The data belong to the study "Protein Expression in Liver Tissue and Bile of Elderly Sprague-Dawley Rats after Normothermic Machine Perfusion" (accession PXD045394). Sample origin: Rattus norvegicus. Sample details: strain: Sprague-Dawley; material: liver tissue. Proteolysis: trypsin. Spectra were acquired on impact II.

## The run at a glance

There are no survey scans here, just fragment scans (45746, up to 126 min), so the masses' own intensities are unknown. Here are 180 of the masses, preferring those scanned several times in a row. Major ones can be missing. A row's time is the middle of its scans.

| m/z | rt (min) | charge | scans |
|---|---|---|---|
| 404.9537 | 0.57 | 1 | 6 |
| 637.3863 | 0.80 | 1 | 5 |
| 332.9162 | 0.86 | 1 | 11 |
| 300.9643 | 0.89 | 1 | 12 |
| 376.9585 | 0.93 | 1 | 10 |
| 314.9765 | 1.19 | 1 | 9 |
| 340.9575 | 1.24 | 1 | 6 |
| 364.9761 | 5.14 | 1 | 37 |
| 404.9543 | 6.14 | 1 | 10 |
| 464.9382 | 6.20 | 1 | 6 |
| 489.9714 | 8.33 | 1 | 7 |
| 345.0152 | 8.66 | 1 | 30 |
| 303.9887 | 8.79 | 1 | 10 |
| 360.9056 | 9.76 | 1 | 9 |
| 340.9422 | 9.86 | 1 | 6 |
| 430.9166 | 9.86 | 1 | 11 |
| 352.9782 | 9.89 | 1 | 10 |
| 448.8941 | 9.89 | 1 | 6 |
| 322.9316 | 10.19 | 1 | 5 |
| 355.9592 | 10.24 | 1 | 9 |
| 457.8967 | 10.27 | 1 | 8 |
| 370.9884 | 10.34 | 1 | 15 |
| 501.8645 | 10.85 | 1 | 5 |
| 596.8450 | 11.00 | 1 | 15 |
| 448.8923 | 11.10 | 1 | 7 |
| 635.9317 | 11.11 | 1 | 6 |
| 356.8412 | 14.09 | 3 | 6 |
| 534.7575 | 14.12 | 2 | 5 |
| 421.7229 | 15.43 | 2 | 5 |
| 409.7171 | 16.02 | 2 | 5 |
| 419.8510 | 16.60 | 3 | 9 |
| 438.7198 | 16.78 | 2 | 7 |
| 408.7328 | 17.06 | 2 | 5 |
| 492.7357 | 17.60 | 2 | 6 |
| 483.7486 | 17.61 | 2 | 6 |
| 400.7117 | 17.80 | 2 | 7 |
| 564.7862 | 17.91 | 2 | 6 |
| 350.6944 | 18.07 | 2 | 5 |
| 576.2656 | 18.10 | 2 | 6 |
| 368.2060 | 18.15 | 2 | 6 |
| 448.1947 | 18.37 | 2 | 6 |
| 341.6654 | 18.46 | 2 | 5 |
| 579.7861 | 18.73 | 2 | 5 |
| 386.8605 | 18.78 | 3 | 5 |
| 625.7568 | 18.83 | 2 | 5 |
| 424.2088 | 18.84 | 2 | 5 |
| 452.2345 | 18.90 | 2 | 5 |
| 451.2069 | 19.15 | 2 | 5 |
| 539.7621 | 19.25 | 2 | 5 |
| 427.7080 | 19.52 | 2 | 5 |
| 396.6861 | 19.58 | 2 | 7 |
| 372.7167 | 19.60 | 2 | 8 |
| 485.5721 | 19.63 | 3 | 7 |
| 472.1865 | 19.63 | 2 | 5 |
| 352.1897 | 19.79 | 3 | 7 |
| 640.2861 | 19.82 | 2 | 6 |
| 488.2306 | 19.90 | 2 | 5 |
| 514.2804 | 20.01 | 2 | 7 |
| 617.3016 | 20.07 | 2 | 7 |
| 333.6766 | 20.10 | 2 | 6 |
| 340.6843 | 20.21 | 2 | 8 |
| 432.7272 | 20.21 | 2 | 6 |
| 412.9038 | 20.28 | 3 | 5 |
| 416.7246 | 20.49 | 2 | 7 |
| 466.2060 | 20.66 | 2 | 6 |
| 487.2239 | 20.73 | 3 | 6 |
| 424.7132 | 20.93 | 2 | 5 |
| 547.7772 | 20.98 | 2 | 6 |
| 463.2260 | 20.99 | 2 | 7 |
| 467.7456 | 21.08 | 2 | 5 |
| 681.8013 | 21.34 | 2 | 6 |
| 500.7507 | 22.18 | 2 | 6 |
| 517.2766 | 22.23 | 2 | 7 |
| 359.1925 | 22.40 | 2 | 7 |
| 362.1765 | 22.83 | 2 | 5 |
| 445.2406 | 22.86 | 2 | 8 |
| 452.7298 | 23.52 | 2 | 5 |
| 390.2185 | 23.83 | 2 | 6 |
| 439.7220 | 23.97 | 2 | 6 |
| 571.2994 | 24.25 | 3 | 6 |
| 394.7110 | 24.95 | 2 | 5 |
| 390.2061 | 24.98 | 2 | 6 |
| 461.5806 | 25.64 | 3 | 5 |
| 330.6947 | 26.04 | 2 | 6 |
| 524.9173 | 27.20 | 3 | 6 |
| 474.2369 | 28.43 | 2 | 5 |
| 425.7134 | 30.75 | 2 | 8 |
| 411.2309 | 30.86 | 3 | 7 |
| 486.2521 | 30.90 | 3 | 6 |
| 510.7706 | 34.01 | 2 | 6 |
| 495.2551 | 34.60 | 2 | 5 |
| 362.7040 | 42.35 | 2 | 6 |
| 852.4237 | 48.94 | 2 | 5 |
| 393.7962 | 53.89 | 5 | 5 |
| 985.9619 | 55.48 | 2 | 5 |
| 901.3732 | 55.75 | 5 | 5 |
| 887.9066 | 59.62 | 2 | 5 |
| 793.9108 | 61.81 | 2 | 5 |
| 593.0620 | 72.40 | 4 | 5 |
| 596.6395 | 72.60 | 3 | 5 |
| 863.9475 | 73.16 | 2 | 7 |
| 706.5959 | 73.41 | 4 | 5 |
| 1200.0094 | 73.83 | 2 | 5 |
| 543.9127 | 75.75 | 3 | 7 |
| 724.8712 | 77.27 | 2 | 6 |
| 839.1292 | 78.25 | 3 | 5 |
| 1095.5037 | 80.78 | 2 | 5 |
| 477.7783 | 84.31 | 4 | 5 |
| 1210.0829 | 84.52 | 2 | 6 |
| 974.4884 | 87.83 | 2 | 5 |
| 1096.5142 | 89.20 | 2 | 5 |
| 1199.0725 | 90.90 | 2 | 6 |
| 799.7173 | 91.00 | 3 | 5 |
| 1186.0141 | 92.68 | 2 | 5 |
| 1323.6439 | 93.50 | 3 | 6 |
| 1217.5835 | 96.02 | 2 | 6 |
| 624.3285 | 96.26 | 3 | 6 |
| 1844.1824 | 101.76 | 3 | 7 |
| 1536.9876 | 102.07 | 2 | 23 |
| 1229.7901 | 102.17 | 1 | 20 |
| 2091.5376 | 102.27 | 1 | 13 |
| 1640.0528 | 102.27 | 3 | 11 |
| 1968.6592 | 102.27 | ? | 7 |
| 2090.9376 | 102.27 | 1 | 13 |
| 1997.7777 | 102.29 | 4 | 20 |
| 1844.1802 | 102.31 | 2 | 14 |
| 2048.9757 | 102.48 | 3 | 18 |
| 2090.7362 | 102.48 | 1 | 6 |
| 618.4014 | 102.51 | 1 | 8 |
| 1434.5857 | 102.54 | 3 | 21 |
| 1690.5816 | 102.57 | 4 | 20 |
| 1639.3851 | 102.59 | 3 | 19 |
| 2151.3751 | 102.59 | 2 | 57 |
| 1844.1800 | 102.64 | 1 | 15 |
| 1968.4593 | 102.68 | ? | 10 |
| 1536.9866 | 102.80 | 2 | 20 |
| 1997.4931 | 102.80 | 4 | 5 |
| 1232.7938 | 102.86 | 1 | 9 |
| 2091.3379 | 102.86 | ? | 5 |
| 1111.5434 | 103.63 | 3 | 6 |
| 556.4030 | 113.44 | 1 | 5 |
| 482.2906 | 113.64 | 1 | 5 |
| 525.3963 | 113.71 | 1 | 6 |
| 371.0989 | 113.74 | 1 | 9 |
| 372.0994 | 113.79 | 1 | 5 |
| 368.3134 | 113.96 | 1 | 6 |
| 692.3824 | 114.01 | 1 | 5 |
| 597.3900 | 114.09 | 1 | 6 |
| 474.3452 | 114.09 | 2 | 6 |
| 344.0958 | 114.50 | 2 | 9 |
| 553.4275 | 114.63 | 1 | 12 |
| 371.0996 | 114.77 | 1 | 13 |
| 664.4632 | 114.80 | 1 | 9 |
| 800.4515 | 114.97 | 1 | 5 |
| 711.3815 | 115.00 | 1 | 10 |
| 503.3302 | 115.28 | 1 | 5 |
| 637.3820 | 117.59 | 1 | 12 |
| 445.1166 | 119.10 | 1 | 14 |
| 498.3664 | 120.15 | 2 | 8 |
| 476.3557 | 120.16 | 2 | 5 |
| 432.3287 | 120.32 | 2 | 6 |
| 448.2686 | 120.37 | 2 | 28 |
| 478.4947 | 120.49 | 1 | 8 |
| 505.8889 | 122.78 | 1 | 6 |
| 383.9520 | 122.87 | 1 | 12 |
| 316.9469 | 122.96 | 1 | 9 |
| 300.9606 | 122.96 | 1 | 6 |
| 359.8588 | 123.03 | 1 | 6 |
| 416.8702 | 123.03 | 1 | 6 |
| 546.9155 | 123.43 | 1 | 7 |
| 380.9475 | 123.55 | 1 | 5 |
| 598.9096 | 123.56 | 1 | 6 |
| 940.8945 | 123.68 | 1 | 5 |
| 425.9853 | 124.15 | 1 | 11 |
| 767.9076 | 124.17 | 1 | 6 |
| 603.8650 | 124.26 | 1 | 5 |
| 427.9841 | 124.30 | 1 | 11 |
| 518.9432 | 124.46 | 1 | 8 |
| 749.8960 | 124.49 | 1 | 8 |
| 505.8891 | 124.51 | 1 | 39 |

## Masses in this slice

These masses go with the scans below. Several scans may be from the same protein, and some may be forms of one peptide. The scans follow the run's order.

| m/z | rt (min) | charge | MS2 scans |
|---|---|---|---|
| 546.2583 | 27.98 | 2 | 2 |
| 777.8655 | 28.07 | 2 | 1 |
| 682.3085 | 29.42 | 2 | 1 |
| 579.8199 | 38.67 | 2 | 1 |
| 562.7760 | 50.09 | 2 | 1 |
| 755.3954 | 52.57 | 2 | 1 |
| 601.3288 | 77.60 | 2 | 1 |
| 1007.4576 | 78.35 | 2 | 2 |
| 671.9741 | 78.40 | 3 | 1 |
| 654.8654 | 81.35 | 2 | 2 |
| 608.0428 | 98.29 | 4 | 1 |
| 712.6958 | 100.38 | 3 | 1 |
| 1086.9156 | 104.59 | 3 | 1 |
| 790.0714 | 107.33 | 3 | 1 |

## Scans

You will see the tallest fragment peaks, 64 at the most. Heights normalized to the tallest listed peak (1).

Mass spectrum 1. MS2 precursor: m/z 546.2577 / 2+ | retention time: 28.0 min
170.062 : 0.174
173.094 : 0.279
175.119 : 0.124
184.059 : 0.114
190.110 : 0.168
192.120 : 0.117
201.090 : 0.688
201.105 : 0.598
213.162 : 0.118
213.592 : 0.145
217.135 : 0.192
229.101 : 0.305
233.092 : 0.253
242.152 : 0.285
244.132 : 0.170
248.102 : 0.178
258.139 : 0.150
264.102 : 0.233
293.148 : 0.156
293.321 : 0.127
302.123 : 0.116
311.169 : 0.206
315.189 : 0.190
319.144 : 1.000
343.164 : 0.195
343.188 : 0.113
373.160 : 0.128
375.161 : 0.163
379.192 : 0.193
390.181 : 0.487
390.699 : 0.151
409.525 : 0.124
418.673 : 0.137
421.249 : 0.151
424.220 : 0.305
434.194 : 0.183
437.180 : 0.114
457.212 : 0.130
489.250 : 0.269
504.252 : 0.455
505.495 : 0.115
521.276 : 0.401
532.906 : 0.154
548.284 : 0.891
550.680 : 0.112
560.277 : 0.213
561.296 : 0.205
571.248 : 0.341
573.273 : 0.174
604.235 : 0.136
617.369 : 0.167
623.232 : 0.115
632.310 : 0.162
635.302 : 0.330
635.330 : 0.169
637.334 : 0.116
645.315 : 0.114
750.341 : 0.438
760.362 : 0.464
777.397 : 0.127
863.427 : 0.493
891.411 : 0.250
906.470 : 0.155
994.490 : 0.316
Candidate: no reliable match

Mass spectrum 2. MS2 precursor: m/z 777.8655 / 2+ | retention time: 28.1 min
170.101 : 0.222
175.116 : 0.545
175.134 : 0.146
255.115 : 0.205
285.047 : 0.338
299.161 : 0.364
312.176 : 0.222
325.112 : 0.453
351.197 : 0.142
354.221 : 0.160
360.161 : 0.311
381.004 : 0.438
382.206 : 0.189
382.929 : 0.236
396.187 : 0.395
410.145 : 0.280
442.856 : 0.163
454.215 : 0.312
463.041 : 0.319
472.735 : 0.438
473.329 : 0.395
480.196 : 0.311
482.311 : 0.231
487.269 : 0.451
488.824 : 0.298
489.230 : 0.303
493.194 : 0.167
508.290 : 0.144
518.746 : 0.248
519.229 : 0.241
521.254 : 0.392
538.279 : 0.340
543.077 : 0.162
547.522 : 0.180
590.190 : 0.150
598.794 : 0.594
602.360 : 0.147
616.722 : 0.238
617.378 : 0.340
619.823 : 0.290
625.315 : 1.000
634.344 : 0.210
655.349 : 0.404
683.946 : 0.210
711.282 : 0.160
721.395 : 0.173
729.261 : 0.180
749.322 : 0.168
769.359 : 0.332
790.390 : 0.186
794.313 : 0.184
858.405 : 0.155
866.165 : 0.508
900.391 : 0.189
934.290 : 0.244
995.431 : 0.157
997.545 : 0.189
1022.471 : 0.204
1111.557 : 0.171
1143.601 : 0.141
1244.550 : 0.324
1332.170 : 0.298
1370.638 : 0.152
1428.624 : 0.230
Candidate: QGSSPGPMSAPAPGSAR
Est. probability: 0.90
Peak assignments: y1+ = 175.116; y5+ = 487.269; y7+ = 655.349; y10++ = 472.735; y11++ = 521.254; b10+ = 900.391; precursor-NH3++ = 769.359

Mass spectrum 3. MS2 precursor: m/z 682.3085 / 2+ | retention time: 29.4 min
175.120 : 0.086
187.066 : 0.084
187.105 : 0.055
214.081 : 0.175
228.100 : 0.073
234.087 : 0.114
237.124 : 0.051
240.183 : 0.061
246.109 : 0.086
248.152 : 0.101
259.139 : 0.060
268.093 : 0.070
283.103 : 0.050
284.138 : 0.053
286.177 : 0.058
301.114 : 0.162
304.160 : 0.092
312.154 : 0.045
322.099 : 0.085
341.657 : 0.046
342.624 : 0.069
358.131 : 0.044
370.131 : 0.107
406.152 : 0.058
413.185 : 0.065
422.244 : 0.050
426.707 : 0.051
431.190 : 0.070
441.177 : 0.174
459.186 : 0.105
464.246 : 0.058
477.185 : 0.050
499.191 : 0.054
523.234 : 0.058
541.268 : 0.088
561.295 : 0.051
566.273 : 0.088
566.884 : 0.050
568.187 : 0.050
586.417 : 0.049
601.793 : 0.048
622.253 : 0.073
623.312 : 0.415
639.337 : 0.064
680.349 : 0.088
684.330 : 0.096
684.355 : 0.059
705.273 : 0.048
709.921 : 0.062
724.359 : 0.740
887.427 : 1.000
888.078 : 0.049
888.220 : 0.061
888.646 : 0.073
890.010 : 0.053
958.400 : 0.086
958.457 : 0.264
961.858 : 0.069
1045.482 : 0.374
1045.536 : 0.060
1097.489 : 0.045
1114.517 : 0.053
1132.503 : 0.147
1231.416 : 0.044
Candidate: SGSSSAYTGYVER
Est. probability: 0.99
Peak assignments: y1+ = 175.120; y2+ = 304.160; y5+ = 623.312; y6+ = 724.359; y7+ = 887.427; y8+ = 958.457; y9+ = 1045.482; y10+ = 1132.503; b5+ = 406.152; b6+ = 477.185; y10-H2O+ = 1114.517; b3-H2O+ = 214.081; b4-H2O+ = 301.114; b6-H2O+ = 459.186; b7-H2O+ = 622.253; SSA internal = 246.109

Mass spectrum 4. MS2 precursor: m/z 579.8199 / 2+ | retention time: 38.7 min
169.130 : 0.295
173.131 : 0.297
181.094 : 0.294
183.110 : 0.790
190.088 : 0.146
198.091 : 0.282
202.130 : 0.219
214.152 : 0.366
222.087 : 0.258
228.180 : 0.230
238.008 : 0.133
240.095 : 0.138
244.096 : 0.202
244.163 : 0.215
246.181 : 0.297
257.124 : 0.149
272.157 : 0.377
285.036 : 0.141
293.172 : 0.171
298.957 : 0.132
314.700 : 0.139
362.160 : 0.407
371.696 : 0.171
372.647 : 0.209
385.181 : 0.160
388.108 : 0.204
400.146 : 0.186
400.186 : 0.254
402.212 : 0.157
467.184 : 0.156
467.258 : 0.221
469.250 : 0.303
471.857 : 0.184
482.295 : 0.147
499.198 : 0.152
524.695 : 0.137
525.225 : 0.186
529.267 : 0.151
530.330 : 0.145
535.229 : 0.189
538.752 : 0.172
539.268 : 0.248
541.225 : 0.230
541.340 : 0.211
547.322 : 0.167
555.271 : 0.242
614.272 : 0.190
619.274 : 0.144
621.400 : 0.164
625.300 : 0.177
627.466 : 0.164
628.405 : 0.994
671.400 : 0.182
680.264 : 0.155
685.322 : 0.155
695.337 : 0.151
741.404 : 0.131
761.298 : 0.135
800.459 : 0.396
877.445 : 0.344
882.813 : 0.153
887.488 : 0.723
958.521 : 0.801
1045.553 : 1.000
Candidate: LSASGDPVSVVK
Est. probability: 0.99
Peak assignments: y2+ = 246.181; y6+ = 628.405; y6++ = 314.700; y8+ = 800.459; y9+ = 887.488; y10+ = 958.521; y11+ = 1045.553; b3+ = 272.157; b2-H2O+ = 183.110; a2+ = 173.131; a3+ = 244.163; PVSVV internal = 482.295

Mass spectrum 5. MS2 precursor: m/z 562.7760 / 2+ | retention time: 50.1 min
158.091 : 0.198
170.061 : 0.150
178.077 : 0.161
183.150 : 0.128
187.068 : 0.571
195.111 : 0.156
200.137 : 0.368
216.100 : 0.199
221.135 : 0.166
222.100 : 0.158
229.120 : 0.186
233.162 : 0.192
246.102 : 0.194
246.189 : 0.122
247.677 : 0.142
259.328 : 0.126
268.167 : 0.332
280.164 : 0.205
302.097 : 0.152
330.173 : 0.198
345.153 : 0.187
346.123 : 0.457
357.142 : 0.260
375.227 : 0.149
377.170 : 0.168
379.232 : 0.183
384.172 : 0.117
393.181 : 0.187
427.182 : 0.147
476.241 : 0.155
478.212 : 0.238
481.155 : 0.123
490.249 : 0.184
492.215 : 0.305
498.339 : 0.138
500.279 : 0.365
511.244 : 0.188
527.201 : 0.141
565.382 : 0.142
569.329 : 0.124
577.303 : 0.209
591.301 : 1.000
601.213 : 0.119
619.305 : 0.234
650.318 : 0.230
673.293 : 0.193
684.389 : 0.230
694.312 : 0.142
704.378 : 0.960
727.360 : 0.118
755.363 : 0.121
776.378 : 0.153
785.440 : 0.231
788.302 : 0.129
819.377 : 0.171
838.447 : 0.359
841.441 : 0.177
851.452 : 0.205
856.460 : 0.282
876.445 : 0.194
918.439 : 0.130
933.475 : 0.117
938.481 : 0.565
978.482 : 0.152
Candidate: DASFITDEVK
Est. probability: 0.99
Peak assignments: y3+ = 375.227; y4+ = 490.249; y5+ = 591.301; y6+ = 704.378; y7+ = 851.452; y8+ = 938.481; b2+ = 187.068; TDE internal = 346.123

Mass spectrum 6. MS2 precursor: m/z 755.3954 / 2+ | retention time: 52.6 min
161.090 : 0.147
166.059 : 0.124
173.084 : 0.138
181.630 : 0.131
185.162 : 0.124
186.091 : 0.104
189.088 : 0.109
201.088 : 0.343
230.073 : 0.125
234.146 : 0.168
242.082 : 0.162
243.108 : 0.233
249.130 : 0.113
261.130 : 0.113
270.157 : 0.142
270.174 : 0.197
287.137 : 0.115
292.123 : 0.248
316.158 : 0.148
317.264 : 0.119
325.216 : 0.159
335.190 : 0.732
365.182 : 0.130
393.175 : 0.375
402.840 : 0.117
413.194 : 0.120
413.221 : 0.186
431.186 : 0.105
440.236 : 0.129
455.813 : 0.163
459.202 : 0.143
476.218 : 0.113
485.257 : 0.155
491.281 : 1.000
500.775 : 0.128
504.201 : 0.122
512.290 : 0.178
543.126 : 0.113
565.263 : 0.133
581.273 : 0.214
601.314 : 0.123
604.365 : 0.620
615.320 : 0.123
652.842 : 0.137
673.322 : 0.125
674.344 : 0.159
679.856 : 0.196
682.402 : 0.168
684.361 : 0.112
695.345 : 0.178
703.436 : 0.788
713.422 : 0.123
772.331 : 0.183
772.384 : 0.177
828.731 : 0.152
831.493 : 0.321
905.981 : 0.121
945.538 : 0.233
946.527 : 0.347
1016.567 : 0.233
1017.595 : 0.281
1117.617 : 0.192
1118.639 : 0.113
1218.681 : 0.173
Candidate: SGFTTANQVLGVTSK
Est. probability: 0.99
Peak assignments: y2+ = 234.146; y3+ = 335.190; y5+ = 491.281; y6+ = 604.365; y7+ = 703.436; y8+ = 831.493; y9+ = 945.538; y10+ = 1016.567; y11+ = 1117.617; y12+ = 1218.681; b4+ = 393.175; b6+ = 565.263; y12-NH3++ = 601.314; b5-H2O+ = 476.218; a4+ = 365.182; TS internal = 189.088; NQ internal = 243.108; TAN internal = 287.137

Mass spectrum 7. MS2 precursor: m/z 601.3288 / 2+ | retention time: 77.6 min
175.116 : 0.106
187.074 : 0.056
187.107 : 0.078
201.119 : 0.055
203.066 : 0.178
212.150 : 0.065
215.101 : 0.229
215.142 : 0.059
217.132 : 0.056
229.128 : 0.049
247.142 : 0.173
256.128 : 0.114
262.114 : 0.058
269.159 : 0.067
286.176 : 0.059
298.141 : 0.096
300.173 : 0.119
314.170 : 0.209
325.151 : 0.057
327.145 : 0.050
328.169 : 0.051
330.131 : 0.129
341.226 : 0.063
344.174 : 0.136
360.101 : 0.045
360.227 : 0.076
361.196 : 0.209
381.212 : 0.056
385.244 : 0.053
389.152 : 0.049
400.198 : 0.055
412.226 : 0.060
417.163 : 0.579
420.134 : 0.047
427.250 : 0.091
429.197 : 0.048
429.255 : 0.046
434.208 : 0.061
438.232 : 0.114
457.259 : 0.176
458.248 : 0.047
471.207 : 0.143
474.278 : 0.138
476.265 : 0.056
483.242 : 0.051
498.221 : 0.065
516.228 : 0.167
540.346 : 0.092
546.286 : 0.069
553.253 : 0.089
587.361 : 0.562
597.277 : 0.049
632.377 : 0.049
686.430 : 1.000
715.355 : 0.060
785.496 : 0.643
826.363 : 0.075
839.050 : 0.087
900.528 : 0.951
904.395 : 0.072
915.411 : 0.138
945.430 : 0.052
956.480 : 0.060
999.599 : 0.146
Candidate: SDVDVVLLWR
Est. probability: 0.99
Peak assignments: y1+ = 175.116; y2+ = 361.196; y3+ = 474.278; y4+ = 587.361; y5+ = 686.430; y6+ = 785.496; y7+ = 900.528; y8+ = 999.599; b2+ = 203.066; b4+ = 417.163; b5+ = 516.228; y2-NH3+ = 344.174; y3-NH3+ = 457.259; b5-H2O+ = 498.221; b6-H2O+ = 597.277; DV-CO internal = 187.107; DV internal = 215.101; VDV internal = 314.170; DVD internal = 330.131; DVVL internal = 427.250; DVDV internal = 429.197

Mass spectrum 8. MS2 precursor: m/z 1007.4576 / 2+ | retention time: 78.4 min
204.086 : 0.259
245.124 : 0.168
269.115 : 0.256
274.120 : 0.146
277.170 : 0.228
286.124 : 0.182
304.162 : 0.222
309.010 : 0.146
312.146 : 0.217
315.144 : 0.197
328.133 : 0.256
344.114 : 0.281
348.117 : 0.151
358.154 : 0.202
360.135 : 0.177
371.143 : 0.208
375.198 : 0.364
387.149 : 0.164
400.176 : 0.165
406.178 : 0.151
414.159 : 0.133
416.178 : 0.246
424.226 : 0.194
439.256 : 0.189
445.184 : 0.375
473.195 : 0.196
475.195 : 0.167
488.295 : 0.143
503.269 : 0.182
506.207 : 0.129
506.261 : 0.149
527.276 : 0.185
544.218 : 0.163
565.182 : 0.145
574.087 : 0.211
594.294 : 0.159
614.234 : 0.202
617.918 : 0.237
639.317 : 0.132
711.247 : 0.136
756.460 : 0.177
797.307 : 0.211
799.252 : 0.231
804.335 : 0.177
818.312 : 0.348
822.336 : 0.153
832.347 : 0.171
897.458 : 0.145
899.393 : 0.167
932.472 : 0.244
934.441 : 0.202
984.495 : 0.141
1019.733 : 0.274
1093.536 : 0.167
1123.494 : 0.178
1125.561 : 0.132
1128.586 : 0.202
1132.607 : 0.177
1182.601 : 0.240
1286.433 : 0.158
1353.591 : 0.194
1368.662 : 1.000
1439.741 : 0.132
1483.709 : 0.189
Candidate: NSWGSNWGNNGYFLIER
Est. probability: 0.90
Peak assignments: y2+ = 304.162; y8++ = 506.261; y9+ = 1125.561; y10+ = 1182.601; y11+ = 1368.662; b4+ = 445.184; b7+ = 832.347

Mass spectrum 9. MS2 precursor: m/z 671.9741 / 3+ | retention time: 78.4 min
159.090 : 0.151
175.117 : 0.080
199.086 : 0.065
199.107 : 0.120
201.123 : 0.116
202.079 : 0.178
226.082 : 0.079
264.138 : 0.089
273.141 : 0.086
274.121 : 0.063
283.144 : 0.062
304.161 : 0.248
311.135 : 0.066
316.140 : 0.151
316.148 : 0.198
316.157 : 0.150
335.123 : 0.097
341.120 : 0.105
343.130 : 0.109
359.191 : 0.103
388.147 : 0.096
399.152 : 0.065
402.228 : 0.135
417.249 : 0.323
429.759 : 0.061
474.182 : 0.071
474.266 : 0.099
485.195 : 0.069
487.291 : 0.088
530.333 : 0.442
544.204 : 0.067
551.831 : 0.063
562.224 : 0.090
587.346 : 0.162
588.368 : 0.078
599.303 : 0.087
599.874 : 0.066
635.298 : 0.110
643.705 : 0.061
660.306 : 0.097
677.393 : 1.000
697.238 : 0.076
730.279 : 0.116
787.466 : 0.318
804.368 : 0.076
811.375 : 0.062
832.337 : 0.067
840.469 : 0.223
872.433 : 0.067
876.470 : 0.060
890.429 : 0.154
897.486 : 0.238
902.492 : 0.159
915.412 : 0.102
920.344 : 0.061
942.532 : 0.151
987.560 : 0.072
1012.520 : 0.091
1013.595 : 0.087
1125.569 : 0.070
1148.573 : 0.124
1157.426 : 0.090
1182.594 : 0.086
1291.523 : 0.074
The same neutral mass as scan 8, in a different charge state and at about the same time. Recurring here: scan 8's b7+, y2+, y9+ and y10+.
Candidate: NSWGSNWGNNGYFLIER
Est. probability: 0.99
Peak assignments: y1+ = 175.117; y2+ = 304.161; y3+ = 417.249; y4+ = 530.333; y5+ = 677.393; y6+ = 840.469; y7+ = 897.486; y9+ = 1125.569; y10+ = 1182.594; b2+ = 202.079; b7+ = 832.337; b11-NH3+ = 1157.426; immonium W = 159.090

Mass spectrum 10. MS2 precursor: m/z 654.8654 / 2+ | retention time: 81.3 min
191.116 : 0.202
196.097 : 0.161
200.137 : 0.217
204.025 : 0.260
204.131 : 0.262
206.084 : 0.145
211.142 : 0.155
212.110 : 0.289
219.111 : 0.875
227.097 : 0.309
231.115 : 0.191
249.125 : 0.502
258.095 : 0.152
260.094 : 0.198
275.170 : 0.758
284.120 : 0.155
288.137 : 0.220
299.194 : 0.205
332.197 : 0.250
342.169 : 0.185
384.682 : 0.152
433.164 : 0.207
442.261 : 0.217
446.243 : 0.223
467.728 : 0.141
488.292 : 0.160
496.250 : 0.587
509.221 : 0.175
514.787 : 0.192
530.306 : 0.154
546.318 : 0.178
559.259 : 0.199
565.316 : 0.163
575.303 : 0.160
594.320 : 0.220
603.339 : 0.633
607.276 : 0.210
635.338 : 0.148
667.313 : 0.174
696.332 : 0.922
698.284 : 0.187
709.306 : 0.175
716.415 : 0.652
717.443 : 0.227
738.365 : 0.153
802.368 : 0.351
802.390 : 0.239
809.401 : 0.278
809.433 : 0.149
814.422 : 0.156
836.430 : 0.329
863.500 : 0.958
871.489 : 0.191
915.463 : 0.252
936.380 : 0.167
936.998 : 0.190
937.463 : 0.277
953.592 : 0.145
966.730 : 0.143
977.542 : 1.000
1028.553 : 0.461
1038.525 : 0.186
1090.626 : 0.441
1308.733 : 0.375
Candidate: FALNFLQTVAGK
Est. probability: 0.99
Peak assignments: y2+ = 204.131; y3+ = 275.170; y6+ = 603.339; y8+ = 863.500; y9+ = 977.542; y10+ = 1090.626; b2+ = 219.111; b3+ = 332.197; b4+ = 446.243; b5-H2O+ = 575.303; a2+ = 191.116; precursor+ = 1308.733

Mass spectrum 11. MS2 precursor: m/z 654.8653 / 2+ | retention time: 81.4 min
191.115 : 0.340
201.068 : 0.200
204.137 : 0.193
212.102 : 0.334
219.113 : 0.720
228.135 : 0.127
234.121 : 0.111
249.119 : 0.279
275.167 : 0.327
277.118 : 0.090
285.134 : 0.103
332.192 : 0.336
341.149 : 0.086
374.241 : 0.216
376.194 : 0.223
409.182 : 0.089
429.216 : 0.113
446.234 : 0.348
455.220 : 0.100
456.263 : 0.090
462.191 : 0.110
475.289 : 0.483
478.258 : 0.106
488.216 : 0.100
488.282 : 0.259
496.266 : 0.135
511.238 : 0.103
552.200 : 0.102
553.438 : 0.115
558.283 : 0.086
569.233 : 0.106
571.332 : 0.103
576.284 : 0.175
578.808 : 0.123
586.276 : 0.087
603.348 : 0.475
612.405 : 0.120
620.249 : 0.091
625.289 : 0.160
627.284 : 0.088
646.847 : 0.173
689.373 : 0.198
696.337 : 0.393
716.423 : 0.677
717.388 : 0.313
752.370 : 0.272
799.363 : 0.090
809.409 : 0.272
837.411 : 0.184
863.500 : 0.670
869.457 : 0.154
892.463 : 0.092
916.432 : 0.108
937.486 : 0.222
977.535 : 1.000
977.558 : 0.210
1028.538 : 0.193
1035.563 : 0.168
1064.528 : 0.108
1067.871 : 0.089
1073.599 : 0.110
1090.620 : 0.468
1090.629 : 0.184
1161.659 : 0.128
Same precursor as scan 10 and at about the same time. Shared peaks include that scan's b3+, b4+, y2+, y3+, y6+, y8+, y9+ and y10+.
Candidate: FALNFLQTVAGK
Est. probability: 0.99
Peak assignments: y2+ = 204.137; y3+ = 275.167; y4+ = 374.241; y5+ = 475.289; y6+ = 603.348; y7+ = 716.423; y8+ = 863.500; y9+ = 977.535; y10+ = 1090.629; y11+ = 1161.659; b2+ = 219.113; b3+ = 332.192; b4+ = 446.234; y10-NH3+ = 1073.599; b4-NH3+ = 429.216; b5-NH3+ = 576.284; b6-NH3+ = 689.373; a2+ = 191.115; LN internal = 228.135

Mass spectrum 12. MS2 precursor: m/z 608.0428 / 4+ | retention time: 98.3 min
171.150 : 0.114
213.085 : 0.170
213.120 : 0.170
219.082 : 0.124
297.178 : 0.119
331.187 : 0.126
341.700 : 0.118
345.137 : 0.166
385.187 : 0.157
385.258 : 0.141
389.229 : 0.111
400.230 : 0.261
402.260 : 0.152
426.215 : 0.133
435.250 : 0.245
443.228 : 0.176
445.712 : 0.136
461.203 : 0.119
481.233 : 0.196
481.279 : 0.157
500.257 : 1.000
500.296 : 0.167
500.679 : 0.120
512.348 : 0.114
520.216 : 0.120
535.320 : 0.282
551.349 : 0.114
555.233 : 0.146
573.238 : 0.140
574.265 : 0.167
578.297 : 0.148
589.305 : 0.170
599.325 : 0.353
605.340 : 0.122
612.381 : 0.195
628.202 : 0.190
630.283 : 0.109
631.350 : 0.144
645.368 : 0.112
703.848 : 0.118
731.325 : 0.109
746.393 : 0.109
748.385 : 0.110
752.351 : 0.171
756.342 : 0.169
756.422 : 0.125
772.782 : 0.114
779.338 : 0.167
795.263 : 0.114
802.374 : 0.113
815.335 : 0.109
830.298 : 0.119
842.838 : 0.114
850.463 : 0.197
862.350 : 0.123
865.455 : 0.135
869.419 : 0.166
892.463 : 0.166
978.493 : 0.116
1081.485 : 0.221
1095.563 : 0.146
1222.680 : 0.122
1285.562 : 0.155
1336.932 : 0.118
Candidate: DHEEYNIGVLDIYGFEIFQK
Est. probability: 0.60
Peak assignments: y4+ = 535.320; b11+ = 1285.562; y7-NH3++ = 426.215

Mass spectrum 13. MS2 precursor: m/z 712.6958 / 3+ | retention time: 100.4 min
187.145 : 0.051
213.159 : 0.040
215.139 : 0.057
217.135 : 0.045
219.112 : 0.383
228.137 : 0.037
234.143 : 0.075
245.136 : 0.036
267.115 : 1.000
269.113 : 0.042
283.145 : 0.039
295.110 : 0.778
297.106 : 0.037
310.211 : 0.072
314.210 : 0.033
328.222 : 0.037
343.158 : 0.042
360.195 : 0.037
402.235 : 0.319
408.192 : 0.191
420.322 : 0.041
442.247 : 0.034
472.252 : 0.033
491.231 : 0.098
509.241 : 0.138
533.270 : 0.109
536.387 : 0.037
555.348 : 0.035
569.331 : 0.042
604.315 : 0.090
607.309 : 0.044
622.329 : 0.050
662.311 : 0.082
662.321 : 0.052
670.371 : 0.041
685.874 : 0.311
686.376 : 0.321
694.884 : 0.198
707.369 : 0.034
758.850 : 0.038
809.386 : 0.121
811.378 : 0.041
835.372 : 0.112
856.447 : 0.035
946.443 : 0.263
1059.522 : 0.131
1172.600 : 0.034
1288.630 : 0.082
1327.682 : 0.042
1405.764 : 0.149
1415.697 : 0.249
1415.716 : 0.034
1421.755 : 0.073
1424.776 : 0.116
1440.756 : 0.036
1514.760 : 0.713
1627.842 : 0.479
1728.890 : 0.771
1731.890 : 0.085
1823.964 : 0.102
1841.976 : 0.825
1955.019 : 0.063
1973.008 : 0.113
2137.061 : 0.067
Candidate: YMLTIVQDILHFEMPASK
Est. probability: 0.99
Peak assignments: y2+ = 234.143; y4+ = 402.235; y5+ = 533.270; y6+ = 662.321; y7+ = 809.386; y8+ = 946.443; y9+ = 1059.522; y10+ = 1172.600; y12+ = 1415.697; y13+ = 1514.760; y14+ = 1627.842; y15+ = 1728.890; y16+ = 1841.976; y17+ = 1973.008; b2+ = 295.110; b3+ = 408.192; b4+ = 509.241; b5+ = 622.329; b11+ = 1327.682; y15-NH3++ = 856.447; y16-H2O+ = 1823.964; y17-H2O+ = 1955.019; b4-H2O+ = 491.231; b5-H2O+ = 604.315; a2+ = 267.115; LT-CO internal = 187.145; IV internal = 213.159; LT internal = 215.139; LTI-H2O internal = 310.211; LTI internal = 328.222; VQD internal = 343.158

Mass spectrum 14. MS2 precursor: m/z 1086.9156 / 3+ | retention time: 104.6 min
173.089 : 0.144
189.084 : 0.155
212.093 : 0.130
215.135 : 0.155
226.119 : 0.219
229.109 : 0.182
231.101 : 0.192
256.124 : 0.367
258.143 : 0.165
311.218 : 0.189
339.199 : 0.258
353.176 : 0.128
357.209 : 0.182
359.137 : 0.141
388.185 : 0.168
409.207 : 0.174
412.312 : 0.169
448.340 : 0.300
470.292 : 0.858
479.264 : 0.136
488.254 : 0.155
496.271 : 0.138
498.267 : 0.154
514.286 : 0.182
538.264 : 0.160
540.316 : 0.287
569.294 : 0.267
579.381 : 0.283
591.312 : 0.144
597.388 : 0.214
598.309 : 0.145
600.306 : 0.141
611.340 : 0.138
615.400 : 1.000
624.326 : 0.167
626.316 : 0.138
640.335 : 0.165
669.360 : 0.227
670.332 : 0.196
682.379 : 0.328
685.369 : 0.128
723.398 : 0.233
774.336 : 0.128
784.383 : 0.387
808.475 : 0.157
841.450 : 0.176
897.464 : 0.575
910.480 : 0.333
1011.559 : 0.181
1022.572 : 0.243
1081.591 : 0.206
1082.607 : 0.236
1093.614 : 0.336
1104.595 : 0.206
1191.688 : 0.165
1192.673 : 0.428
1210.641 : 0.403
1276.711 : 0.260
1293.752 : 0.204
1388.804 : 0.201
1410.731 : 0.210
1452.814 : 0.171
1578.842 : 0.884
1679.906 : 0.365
Candidate: KEVLPQLVDAVTSAQTPASLEAILDFLDFK
Est. probability: 0.99
Peak assignments: y3+ = 409.207; y5+ = 669.360; y6+ = 784.383; y7+ = 897.464; y9+ = 1081.591; y10+ = 1210.641; y12+ = 1410.731; y14+ = 1578.842; y15+ = 1679.906; b2+ = 258.143; b3+ = 357.209; b4+ = 470.292; b7+ = 808.475; b9+ = 1022.572; b10+ = 1093.614; b11+ = 1192.673; b12+ = 1293.752; b3-H2O+ = 339.199; b12-NH3+ = 1276.711; b13-NH3++ = 682.379; TS internal = 189.084; PQ internal = 226.119

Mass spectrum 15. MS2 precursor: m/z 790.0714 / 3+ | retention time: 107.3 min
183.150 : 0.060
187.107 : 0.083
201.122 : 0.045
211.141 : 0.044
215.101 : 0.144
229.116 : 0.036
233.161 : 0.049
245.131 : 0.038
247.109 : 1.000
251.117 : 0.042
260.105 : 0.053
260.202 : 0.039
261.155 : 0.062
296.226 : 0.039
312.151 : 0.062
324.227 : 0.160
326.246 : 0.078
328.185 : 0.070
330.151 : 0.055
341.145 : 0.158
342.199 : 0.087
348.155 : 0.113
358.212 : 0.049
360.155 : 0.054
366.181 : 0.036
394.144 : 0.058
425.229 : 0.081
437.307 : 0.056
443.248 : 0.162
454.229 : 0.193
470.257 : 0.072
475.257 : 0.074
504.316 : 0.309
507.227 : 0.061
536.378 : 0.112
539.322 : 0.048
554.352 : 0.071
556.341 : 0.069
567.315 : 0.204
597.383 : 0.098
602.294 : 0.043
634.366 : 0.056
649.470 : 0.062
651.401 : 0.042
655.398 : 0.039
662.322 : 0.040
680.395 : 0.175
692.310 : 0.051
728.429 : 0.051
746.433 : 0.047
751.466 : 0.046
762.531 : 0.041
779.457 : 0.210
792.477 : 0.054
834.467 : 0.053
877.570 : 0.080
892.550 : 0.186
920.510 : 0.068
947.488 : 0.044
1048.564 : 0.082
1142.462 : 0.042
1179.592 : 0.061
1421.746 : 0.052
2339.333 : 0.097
Candidate: DVLFMDLIELMQSSELPFIK
Est. probability: 0.90
Peak assignments: y4+ = 504.316; y6+ = 746.433; y8+ = 920.510; y9+ = 1048.564; y10+ = 1179.592; y12+ = 1421.746; b2+ = 215.101; b3+ = 328.185; b4+ = 475.257; b8+ = 947.488; y6-H2O+ = 728.429; a2+ = 187.107

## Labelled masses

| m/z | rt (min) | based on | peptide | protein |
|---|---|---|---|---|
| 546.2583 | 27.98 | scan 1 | not assigned | - |
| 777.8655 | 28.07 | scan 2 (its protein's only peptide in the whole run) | QGSSPGPMSAPAPGSAR | Trim47 (rests on one peptide) |
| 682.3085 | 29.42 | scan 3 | SGSSSAYTGYVER | Mttp |
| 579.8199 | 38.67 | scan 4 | LSASGDPVSVVK | Mttp |
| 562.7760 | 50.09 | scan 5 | DASFITDEVK | Mttp |
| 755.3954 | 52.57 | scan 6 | SGFTTANQVLGVTSK | Mttp |
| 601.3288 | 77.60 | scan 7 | SDVDVVLLWR | Mttp |
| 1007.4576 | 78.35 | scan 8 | NSWGSNWGNNGYFLIER | Ctsh |
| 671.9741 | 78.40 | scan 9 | NSWGSNWGNNGYFLIER | Ctsh |
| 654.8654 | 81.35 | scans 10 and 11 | FALNFLQTVAGK | Mttp |
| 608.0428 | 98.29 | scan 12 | DHEEYNIGVLDIYGFEIFQK (uncertain) | Myo1e, if the peptide is right |
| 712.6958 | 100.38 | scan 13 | YMLTIVQDILHFEMPASK | Mttp |
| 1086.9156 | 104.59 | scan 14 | KEVLPQLVDAVTSAQTPASLEAILDFLDFK | Mttp |
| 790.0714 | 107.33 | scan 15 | DVLFMDLIELMQSSELPFIK | Myo1e |

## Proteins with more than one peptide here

- Scans 3, 4, 5, 6, 7, 10, 11, 13 and 14: 8 peptides of Microsomal triglyceride transfer protein large subunit (Mttp, D4A1W8). These scans cover residues 61-70, 199-213, 238-249, 353-382, 512-521, 574-591, 611-623 and 718-729 of its 896 residues.